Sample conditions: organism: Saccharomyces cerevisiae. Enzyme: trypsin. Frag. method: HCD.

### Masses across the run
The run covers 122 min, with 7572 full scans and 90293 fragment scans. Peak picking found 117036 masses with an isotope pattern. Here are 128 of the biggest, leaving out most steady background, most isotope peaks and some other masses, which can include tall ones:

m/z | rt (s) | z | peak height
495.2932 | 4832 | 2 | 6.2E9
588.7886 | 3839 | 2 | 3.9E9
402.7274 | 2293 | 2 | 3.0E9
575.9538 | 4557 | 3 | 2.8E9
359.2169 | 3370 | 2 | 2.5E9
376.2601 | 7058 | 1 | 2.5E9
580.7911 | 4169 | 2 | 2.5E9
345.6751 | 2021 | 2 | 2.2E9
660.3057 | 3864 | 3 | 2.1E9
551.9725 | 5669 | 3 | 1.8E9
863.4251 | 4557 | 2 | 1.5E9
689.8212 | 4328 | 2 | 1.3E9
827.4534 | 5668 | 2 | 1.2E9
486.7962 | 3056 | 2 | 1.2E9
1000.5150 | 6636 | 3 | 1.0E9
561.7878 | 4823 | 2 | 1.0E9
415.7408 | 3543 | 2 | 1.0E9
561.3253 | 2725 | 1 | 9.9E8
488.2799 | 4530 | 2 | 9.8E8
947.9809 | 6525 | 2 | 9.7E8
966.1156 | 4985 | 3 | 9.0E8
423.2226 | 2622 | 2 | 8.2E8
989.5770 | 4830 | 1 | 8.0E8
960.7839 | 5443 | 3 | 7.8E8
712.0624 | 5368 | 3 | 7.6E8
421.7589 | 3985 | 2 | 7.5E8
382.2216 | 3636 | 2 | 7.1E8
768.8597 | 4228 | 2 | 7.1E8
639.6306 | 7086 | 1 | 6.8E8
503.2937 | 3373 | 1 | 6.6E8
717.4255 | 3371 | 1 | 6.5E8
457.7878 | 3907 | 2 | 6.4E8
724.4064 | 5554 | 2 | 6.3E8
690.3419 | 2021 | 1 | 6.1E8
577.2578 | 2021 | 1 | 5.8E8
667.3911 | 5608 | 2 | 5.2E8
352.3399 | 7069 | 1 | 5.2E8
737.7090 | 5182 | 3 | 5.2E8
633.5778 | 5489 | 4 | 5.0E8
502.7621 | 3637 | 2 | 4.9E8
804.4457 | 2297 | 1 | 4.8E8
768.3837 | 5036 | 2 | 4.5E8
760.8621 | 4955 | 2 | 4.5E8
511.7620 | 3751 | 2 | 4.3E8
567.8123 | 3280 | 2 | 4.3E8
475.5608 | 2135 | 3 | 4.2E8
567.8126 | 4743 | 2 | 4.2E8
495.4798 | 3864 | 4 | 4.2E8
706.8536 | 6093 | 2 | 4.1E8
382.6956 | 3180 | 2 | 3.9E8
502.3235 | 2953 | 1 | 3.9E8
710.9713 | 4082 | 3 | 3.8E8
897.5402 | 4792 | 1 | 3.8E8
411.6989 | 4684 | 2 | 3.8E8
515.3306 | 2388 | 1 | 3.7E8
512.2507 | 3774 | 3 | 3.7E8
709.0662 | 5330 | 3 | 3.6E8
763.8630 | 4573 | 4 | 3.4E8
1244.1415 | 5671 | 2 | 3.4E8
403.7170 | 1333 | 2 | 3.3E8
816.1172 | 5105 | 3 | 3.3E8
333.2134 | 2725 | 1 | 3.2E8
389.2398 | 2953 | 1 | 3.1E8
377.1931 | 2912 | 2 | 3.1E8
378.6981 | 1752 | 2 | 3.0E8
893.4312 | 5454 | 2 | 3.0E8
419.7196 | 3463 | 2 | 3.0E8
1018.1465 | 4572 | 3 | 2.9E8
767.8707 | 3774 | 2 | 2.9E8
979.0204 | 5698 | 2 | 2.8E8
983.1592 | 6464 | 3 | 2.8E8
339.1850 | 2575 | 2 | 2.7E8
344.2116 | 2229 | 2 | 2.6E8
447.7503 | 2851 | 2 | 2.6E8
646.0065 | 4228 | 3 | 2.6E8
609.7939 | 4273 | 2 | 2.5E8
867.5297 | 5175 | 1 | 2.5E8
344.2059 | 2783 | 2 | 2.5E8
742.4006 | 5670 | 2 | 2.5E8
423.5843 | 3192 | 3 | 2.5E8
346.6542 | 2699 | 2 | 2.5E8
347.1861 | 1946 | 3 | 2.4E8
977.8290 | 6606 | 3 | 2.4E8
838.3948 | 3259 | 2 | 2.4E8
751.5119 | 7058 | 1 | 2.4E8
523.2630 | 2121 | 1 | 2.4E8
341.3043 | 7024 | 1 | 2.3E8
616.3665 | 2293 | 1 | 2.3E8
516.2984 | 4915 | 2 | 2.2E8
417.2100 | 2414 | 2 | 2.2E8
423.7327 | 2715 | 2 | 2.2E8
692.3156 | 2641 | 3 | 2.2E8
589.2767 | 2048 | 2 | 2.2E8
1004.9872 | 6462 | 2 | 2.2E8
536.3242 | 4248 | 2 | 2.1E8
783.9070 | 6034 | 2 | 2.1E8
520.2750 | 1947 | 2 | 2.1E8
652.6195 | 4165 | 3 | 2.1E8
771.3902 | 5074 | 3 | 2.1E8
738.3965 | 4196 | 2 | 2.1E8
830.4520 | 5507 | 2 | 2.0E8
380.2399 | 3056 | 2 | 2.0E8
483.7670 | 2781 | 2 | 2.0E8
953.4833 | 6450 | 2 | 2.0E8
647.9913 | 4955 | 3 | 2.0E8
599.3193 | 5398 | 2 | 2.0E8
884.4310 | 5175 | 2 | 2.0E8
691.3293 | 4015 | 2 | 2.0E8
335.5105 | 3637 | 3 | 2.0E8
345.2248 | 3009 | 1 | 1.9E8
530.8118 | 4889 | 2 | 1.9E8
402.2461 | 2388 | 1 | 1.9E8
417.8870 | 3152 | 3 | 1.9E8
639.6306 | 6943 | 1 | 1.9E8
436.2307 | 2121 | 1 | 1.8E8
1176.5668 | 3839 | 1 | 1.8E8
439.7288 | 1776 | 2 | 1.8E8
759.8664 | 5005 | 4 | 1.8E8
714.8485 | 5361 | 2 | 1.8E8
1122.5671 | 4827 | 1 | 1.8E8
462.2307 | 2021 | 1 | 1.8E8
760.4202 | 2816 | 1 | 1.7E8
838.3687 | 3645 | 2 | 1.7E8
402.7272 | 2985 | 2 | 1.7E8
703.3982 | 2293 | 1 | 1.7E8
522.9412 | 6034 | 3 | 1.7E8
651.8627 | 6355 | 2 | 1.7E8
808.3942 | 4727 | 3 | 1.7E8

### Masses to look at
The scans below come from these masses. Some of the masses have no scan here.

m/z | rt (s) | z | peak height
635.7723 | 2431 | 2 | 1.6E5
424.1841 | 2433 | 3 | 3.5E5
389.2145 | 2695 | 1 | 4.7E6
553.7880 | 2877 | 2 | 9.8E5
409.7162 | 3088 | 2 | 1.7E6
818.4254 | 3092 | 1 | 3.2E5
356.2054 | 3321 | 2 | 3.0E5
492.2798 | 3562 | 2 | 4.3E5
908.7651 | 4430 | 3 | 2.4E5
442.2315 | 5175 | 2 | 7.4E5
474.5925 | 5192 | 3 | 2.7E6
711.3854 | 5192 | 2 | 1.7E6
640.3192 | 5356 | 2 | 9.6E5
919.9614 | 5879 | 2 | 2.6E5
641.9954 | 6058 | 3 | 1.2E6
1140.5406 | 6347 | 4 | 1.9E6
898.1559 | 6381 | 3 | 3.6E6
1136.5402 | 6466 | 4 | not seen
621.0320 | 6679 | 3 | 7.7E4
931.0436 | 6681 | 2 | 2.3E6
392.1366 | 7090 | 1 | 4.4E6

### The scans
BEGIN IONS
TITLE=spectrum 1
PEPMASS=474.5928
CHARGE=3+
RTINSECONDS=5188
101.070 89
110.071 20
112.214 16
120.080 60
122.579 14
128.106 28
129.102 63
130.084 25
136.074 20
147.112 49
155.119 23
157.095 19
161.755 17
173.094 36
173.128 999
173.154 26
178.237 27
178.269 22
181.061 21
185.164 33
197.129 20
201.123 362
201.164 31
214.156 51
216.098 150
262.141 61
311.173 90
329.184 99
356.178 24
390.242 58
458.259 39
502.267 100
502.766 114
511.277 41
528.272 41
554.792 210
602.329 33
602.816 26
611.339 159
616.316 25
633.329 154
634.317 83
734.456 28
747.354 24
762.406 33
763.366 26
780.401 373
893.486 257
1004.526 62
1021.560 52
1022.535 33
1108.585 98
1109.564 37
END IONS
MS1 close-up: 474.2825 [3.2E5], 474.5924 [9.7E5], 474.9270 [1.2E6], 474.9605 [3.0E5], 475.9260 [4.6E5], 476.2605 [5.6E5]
Ranked matches:
1. TVLSQIFNEKDK - firm, 99%
Ions assigned: 120.08 = imm. F | 130.08 = y1-NH3+ | 147.11 = y1+ | 173.13 = a2+ | 201.12 = b2+ | 262.14 = y2+ | 329.18 = internal LSQ | 390.24 = y3+ | 502.27 = y8-H2O++ | 502.77 = y8-NH3++ | 511.28 = y8++ | 554.79 = y9++ | 602.33 = y10-H2O++ | 602.82 = y10-NH3++ | 611.34 = y10++ | 633.33 = y5+ | 763.37 = y6-NH3+ | 780.40 = y6+ | 893.49 = y7+ | 1004.53 = y8-NH3+ | 1021.56 = y8+ | 1108.59 = y9+

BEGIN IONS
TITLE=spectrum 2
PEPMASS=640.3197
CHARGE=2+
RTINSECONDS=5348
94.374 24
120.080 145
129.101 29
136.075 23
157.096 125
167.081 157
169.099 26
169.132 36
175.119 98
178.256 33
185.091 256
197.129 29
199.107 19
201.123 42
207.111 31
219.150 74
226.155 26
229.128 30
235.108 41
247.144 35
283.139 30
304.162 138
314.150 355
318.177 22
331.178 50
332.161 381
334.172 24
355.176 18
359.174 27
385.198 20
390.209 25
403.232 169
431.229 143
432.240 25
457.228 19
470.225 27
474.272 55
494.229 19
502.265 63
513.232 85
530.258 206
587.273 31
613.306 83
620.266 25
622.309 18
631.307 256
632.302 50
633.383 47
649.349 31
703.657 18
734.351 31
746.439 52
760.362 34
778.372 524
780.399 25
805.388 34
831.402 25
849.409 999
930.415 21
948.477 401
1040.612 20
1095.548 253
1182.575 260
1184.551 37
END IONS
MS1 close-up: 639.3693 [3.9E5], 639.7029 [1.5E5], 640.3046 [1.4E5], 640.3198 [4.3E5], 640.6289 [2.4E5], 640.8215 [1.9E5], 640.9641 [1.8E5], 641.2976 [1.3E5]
Ranked matches:
1. PSFVAFTPEER - firm, 99%
Ions assigned: 120.08 = imm. F | 157.10 = a2+ | 167.08 = b2-H2O+ | 175.12 = y1+ | 185.09 = b2+ | 199.11 = internal TP | 207.11 = internal SF-CO | 219.15 = internal FV-CO | 235.11 = internal SF | 247.14 = internal FV | 304.16 = y2+ | 314.15 = b3-H2O+ | 332.16 = b3+ | 403.23 = a4+ | 431.23 = b4+ | 474.27 = a5+ | 502.27 = b5+ | 513.23 = y4-NH3+ | 530.26 = y4+ | 631.31 = y5+ | 760.36 = y6-H2O+ | 778.37 = y6+ | 831.40 = y7-H2O+ | 849.41 = y7+ | 948.48 = y8+ | 1095.55 = y9+ | 1182.58 = y10+

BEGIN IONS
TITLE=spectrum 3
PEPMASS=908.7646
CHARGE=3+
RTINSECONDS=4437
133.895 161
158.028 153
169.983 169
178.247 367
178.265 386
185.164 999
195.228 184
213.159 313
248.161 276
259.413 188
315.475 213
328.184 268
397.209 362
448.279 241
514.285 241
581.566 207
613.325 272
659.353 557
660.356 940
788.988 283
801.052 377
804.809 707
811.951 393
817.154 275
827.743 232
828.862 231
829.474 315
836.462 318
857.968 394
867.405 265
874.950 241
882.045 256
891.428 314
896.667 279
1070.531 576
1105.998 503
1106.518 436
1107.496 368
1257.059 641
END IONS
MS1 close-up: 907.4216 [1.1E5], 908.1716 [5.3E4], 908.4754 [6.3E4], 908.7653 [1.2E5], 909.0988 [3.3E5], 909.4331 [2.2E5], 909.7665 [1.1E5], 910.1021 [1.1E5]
Ranked matches:
1. VLDSVTDQDSKDSTYSM[+15.9949]SSTLSLTK - good, 90%
Ions assigned: 185.16 = a2+ | 213.16 = b2+ | 248.16 = y2+ | 328.18 = b3+ | 397.21 = b4-H2O+ | 448.28 = y4+ | 514.29 = b5+ | 836.46 = y8+ | 867.41 = y16-H2O++ | 1070.53 = y10+ | 1106.00 = y20++

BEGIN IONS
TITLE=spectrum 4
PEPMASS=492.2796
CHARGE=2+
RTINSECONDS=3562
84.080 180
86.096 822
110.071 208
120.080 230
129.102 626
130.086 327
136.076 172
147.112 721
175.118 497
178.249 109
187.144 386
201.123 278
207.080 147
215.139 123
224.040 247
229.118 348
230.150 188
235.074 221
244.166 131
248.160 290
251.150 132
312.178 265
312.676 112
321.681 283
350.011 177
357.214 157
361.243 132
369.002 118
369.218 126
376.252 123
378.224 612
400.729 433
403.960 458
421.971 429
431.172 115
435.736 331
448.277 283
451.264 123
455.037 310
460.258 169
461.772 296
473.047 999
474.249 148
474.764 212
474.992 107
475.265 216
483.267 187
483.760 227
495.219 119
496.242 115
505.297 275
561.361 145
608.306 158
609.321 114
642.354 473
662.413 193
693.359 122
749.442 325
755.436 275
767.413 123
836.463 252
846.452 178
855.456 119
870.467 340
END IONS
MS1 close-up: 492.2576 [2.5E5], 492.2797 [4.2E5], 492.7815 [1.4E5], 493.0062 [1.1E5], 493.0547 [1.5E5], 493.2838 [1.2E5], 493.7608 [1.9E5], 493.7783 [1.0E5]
Ranked matches:
1. IDIHETKK - firm, 98%
Ions assigned: 84.08 = imm. K-NH3 | 86.10 = imm. L/I | 110.07 = imm. H | 129.10 = y1-H2O+ | 130.09 = y1-NH3+ | 147.11 = y1+ | 201.12 = a2+ | 229.12 = b2+ | 312.68 = y5-H2O++ | 321.68 = y5++ | 369.22 = y6-H2O++ | 376.25 = y3+ | 378.22 = y6++ | 435.74 = y7++ | 483.27 = p-H2O++ | 483.76 = p-NH3++ | 495.22 = internal DIHE | 505.30 = y4+ | 608.31 = b5+ | 642.35 = y5+ | 755.44 = y6+ | 870.47 = y7+

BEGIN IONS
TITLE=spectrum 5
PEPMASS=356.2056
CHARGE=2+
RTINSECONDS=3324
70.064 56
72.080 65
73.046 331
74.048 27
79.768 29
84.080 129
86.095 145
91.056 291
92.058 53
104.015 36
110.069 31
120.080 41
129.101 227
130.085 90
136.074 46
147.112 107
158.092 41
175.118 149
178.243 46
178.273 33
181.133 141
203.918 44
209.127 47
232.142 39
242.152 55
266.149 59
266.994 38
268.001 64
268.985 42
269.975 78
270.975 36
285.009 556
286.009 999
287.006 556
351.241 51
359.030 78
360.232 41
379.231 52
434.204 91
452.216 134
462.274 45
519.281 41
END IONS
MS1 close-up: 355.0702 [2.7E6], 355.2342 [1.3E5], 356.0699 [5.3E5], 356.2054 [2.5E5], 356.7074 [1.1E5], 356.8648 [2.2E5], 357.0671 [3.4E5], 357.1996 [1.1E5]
Ranked matches: no confident match

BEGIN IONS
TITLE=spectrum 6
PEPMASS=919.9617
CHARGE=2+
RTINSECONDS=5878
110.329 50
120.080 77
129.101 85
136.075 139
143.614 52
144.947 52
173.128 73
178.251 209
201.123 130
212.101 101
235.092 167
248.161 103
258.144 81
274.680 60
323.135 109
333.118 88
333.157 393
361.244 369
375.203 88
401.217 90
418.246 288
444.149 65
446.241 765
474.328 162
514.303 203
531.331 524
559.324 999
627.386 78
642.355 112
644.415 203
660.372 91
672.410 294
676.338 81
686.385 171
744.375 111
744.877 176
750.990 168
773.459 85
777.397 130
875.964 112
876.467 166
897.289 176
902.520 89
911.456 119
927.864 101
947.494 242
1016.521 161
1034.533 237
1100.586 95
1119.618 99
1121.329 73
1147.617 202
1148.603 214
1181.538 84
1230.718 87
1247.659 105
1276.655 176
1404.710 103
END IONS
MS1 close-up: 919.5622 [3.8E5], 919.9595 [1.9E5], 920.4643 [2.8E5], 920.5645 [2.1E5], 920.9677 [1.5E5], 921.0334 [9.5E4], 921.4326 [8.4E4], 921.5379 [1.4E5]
Ranked matches:
1. QRLESYVASIEQTVTD - firm, 99%
Ions assigned: 136.08 = imm. Y | 235.09 = y2+ | 258.14 = internal VAS | 744.38 = b13-H2O++ | 744.88 = b13-NH3++ | 777.40 = b6+ | 876.47 = b7+ | 911.46 = p-NH3++ | 947.49 = b8+ | 1016.52 = b9-H2O+ | 1034.53 = b9+ | 1119.62 = a10+ | 1147.62 = b10+ | 1276.66 = b11+ | 1404.71 = b12+

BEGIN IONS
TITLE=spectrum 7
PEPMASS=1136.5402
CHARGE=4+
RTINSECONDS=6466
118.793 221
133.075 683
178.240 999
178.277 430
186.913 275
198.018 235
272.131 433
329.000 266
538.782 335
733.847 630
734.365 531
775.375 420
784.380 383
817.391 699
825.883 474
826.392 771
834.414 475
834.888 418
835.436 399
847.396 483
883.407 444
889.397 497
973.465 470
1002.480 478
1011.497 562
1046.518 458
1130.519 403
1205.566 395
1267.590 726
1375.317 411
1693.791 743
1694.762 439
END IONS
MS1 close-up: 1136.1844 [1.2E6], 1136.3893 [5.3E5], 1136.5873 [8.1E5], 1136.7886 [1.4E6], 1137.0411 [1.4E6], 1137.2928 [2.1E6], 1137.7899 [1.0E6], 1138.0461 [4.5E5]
Ranked matches:
1. RDPQSHLNQFQDTTIYWDYLTLNPESIHQITYMFGDR - good, 90%
Ions assigned: 272.13 = b2+ | 733.85 = b12++ | 734.37 = y12++ | 775.38 = b13-H2O++ | 784.38 = b13++ | 817.39 = b7-NH3+ | 825.88 = b14-H2O++ | 826.39 = b14-NH3++ | 834.41 = b7+ | 834.89 = b14++ | 847.40 = y14++ | 889.40 = y7+ | 1002.48 = y8+ | 1011.50 = y17++ | 1130.52 = y9+ | 1205.57 = b10-H2O+ | 1267.59 = y10+ | 1693.79 = y14+

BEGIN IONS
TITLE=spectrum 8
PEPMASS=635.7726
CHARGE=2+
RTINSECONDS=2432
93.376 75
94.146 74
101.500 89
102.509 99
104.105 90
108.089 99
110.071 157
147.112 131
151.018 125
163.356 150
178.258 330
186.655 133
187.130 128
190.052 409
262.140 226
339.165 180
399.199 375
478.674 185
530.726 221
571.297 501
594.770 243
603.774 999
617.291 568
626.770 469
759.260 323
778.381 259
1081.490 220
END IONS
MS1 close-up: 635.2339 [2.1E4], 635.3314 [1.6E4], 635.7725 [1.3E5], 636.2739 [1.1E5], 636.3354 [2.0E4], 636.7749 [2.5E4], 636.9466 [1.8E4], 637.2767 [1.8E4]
Ranked matches:
1. [+42.0106]-M[+15.9949]DTSHEIHDK - firm, 99%
Ions assigned: 110.07 = imm. H | 147.11 = y1+ | 190.05 = b1+ | 262.14 = y2+ | 399.20 = y3+ | 603.77 = p-CH4SO++ | 626.77 = p-H2O++ | 759.26 = b6+ | 778.38 = y6+ | 1081.49 = y9+

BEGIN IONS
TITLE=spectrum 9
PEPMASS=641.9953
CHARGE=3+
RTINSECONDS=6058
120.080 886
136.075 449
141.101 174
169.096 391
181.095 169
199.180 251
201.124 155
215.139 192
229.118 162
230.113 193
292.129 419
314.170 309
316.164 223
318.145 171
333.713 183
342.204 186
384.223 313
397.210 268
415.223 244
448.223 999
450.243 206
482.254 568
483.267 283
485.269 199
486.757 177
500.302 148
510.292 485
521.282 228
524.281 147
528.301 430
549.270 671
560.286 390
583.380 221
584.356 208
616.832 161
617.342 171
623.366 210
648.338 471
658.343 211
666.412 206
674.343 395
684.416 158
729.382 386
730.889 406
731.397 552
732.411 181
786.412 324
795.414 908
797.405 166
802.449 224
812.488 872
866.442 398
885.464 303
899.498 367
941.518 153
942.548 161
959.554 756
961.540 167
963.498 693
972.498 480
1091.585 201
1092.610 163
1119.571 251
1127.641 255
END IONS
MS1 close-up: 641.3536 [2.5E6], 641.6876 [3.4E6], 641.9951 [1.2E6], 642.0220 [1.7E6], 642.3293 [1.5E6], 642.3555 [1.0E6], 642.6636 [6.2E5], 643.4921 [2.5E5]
Ranked matches:
1. ATYQLDLFSGVAHGFAAR - firm, 99%
Ions assigned: 120.08 = imm. F | 136.08 = imm. Y | 292.13 = internal FSG | 318.15 = b3-H2O+ | 342.20 = internal LDL | 486.76 = y10++ | 521.28 = y5+ | 560.29 = y11++ | 616.83 = y12++ | 658.34 = y6+ | 674.34 = y13++ | 729.38 = y7+ | 730.89 = y14++ | 731.40 = y14++ isotope | 786.41 = y15-NH3++ | 866.44 = b17-H2O++ | 885.46 = y9+ | 972.50 = y10+ | 1119.57 = y11+

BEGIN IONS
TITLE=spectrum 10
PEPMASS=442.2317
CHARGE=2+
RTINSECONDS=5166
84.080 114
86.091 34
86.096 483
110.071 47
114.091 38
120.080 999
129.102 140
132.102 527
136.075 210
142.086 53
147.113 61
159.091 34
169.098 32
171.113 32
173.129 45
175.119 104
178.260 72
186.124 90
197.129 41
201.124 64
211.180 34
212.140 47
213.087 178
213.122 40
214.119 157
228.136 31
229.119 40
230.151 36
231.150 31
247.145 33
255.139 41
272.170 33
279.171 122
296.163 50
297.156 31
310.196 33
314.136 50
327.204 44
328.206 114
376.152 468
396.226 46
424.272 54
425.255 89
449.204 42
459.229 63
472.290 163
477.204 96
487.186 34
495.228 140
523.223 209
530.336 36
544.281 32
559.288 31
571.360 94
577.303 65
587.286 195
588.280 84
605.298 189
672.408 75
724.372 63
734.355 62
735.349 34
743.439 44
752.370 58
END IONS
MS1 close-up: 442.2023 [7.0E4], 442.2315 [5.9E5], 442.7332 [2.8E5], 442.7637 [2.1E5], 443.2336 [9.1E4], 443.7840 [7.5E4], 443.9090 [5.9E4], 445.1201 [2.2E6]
Ranked matches:
1. KTPDYFL - good, 85%
Ions assigned: 84.08 = imm. K-NH3 | 86.10 = imm. L/I | 114.09 = y1-H2O+ | 120.08 = imm. F | 132.10 = y1+ | 136.08 = imm. Y | 212.14 = b2-H2O+ | 213.09 = internal PD | 213.12 = b2-NH3+ | 230.15 = b2+ | 279.17 = y2+ | 314.14 = internal TPD | 327.20 = b3+ | 376.15 = internal PDY | 523.22 = internal PDYF | 577.30 = a5+ | 587.29 = b5-H2O+ | 605.30 = b5+ | 724.37 = a6+ | 734.36 = b6-H2O+ | 752.37 = b6+

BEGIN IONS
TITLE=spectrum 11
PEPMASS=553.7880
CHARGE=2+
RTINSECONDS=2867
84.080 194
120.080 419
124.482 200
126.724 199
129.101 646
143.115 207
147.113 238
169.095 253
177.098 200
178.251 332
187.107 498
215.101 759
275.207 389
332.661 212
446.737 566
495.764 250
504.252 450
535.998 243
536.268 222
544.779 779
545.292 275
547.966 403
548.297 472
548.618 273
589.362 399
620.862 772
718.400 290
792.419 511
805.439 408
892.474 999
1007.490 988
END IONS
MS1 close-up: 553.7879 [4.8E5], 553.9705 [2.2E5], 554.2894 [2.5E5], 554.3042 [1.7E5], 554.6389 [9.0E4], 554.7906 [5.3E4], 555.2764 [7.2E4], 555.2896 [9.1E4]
Ranked matches:
1. VDSSESNLKK - firm, 99%
Ions assigned: 84.08 = imm. K-NH3 | 129.10 = y1-H2O+ | 147.11 = y1+ | 187.11 = a2+ | 215.10 = b2+ | 275.21 = y2+ | 446.74 = y8++ | 504.25 = y9++ | 544.78 = p-H2O++ | 589.36 = y5+ | 718.40 = y6+ | 805.44 = y7+ | 892.47 = y8+ | 1007.49 = y9+

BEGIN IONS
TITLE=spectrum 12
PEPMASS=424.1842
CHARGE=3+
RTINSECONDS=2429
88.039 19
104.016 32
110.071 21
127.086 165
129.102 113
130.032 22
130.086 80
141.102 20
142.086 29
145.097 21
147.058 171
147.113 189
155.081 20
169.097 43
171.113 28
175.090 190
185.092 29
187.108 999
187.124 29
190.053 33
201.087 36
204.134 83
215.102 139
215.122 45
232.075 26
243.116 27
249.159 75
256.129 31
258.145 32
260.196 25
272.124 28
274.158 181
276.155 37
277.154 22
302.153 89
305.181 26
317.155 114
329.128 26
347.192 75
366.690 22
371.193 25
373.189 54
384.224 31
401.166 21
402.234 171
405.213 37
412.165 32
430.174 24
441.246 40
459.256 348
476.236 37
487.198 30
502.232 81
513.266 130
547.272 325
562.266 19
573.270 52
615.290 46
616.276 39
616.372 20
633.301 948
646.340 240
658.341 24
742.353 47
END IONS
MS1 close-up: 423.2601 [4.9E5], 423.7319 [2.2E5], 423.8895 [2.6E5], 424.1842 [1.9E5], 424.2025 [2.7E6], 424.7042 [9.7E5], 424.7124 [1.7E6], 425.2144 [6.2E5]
Ranked matches:
1. [+42.0106]-M[+15.9949]DTSHEIHDK - tentative, 60%
Ions assigned: 88.04 = imm. D | 110.07 = imm. H | 129.10 = y1-H2O+ | 130.09 = y1-NH3+ | 147.11 = y1+ | 190.05 = b1+

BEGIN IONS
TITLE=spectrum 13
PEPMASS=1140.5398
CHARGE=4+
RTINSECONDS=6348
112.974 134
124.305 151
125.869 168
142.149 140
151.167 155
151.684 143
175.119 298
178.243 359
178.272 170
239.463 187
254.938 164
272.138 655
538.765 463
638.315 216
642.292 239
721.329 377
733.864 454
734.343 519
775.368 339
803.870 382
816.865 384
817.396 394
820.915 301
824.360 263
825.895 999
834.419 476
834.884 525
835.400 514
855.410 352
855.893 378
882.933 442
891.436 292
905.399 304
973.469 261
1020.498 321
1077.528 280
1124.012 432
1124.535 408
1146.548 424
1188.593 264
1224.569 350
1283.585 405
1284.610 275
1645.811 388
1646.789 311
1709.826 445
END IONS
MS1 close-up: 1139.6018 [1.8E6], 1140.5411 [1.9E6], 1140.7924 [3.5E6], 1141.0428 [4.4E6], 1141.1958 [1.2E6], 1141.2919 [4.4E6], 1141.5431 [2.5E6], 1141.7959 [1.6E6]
Compared with scan 7, the neutral mass is about 16.00 Da heavier. Recurring here: that scan's b2+, b7+ and b14++. Shifted by that mass, divided by the ion's charge: that scan's y7+ to 905.40, y10+ to 1283.59, y14+ to 1709.83, y14++ to 855.41.
Ranked matches:
1. RDPQSHLNQFQDTTIYWDYLTLNPESIHQITYM[+15.9949]FGDR - good, 90%
Ions assigned: 175.12 = y1+ | 272.14 = b2+ | 538.77 = b9++ | 642.29 = y10++ | 721.33 = b6+ | 775.37 = b13-H2O++ | 817.40 = b7-NH3+ | 825.90 = b14-H2O++ | 834.42 = b7+ | 834.88 = b14++ | 855.41 = y14++ | 882.93 = b15-NH3++ | 891.44 = b15++ | 905.40 = y7+ | 1124.54 = p-CH4SO++++ | 1283.59 = y10+ | 1709.83 = y14+

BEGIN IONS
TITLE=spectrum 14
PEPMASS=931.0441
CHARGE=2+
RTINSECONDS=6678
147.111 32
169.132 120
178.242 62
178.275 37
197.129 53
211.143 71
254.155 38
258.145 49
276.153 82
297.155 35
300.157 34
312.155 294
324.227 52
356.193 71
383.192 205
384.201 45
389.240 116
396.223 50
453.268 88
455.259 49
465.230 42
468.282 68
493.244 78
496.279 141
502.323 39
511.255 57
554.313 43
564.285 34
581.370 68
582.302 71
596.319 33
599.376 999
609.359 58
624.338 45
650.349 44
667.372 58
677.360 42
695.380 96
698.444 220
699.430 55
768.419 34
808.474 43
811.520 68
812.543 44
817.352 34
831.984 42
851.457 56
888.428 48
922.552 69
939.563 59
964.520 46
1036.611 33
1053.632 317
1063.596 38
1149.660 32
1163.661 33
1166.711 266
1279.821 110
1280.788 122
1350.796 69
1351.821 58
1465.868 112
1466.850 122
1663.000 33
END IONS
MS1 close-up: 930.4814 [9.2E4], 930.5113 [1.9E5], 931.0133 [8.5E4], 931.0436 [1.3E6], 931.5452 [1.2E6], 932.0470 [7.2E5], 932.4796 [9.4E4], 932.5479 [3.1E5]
Ranked matches:
1. AGAPVDALINQIVPLLEK - firm, 99%
Ions assigned: 147.11 = y1+ | 169.13 = internal PV-CO | 197.13 = internal PV | 211.14 = internal PL | 258.15 = y2-H2O+ | 276.15 = y2+ | 297.16 = b4+ | 300.16 = internal DAL | 312.16 = internal PVD | 324.23 = internal PLL | 356.19 = internal INQ | 383.19 = internal APVD | 389.24 = y3+ | 396.22 = b5+ | 453.27 = internal PLLE | 455.26 = internal NQIV | 493.24 = b6-H2O+ | 496.28 = internal PVDAL | 502.32 = y4+ | 511.26 = b6+ | 564.29 = b7-H2O+ | 581.37 = y5-H2O+ | 599.38 = y5+ | 609.36 = internal PVDALI | 667.37 = a8+ | 677.36 = b8-H2O+ | 695.38 = b8+ | 698.44 = y6+ | 811.52 = y7+ | 922.55 = y8-NH3+ | 1036.61 = y9-NH3+ | 1053.63 = y9+ | 1163.66 = b12+ | 1166.71 = y10+ | 1279.82 = y11+ | 1465.87 = y13+

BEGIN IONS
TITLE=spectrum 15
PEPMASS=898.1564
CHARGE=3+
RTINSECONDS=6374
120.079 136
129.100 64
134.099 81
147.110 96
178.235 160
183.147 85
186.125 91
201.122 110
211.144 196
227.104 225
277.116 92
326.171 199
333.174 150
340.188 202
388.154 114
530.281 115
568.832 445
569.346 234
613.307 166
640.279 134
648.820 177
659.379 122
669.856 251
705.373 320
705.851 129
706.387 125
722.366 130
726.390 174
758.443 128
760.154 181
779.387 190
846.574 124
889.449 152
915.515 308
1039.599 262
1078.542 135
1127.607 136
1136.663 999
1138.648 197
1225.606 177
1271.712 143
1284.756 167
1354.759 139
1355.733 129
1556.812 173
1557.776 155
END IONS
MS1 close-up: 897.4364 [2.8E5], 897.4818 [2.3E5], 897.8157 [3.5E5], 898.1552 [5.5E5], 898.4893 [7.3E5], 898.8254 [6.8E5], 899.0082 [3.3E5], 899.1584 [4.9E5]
Ranked matches:
1. LPEVC[+71.0371]ILYAHQAFPPAIVNLVADK - good, 90%
Ions assigned: 120.08 = imm. F | 147.11 = y1+ | 183.15 = a2+ | 211.14 = b2+ | 227.10 = internal PE | 326.17 = internal PEV | 333.17 = y3+ | 340.19 = b3+ | 568.83 = y11++ | 613.31 = b5+ | 659.38 = y6+ | 669.86 = b11++ | 705.37 = b12++ | 726.39 = b6+ | 758.44 = y7+ | 1039.60 = y10+ | 1127.61 = y20++ | 1136.66 = y11+ | 1354.76 = y13+ | 1556.81 = b13+

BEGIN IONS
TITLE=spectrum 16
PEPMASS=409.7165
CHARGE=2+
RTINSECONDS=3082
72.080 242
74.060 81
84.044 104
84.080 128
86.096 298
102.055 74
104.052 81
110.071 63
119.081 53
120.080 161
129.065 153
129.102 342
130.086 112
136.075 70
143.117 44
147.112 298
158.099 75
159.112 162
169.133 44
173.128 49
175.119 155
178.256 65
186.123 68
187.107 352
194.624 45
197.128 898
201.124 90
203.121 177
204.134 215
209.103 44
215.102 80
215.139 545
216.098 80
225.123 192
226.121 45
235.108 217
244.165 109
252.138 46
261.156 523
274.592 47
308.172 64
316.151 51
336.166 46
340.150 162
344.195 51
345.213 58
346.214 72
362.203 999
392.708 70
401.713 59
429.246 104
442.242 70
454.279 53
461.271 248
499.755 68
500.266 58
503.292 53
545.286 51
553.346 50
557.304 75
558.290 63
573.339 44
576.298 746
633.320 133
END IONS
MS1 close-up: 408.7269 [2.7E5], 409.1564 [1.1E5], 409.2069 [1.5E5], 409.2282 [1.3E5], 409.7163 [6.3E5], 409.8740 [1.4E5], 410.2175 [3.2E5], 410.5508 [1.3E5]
Ranked matches:
1. EIDVTGGK - firm, 99%
Ions assigned: 72.08 = imm. V | 74.06 = imm. T | 84.04 = imm. E-H2O | 84.08 = imm. K-NH3 | 86.10 = imm. L/I | 102.06 = a1+ | 129.10 = y1-H2O+ | 130.09 = y1-NH3+ | 147.11 = y1+ | 173.13 = internal VT-CO | 186.12 = y2-H2O+ | 187.11 = y2-NH3+ | 201.12 = internal VT | 204.13 = y2+ | 215.10 = internal DV | 215.14 = a2+ | 216.10 = internal TGG | 225.12 = b2-H2O+ | 261.16 = y3+ | 316.15 = internal DVT | 340.15 = b3-H2O+ | 344.20 = y4-H2O+ | 362.20 = y4+ | 461.27 = y5+ | 558.29 = y6-H2O+ | 576.30 = y6+

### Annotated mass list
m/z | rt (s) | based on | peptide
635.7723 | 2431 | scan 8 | [+42.0106]-M[+15.9949]DTSHEIHDK
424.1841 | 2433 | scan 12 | [+42.0106]-M[+15.9949]DTSHEIHDK (uncertain)
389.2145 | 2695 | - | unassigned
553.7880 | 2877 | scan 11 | VDSSESNLKK
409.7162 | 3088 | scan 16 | EIDVTGGK
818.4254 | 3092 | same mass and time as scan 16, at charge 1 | EIDVTGGK
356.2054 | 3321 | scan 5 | unassigned
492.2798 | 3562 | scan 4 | IDIHETKK
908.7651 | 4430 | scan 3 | VLDSVTDQDSKDSTYSM[+15.9949]SSTLSLTK
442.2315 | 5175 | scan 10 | KTPDYFL
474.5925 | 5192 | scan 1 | TVLSQIFNEKDK
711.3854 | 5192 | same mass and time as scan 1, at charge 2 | TVLSQIFNEKDK
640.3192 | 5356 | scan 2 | PSFVAFTPEER
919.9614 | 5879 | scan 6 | QRLESYVASIEQTVTD
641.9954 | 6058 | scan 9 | ATYQLDLFSGVAHGFAAR
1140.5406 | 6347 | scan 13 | RDPQSHLNQFQDTTIYWDYLTLNPESIHQITYM[+15.9949]FGDR
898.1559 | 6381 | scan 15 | LPEVC[+71.0371]ILYAHQAFPPAIVNLVADK
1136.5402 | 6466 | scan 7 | RDPQSHLNQFQDTTIYWDYLTLNPESIHQITYMFGDR
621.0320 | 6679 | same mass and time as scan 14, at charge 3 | AGAPVDALINQIVPLLEK
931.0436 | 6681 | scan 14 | AGAPVDALINQIVPLLEK
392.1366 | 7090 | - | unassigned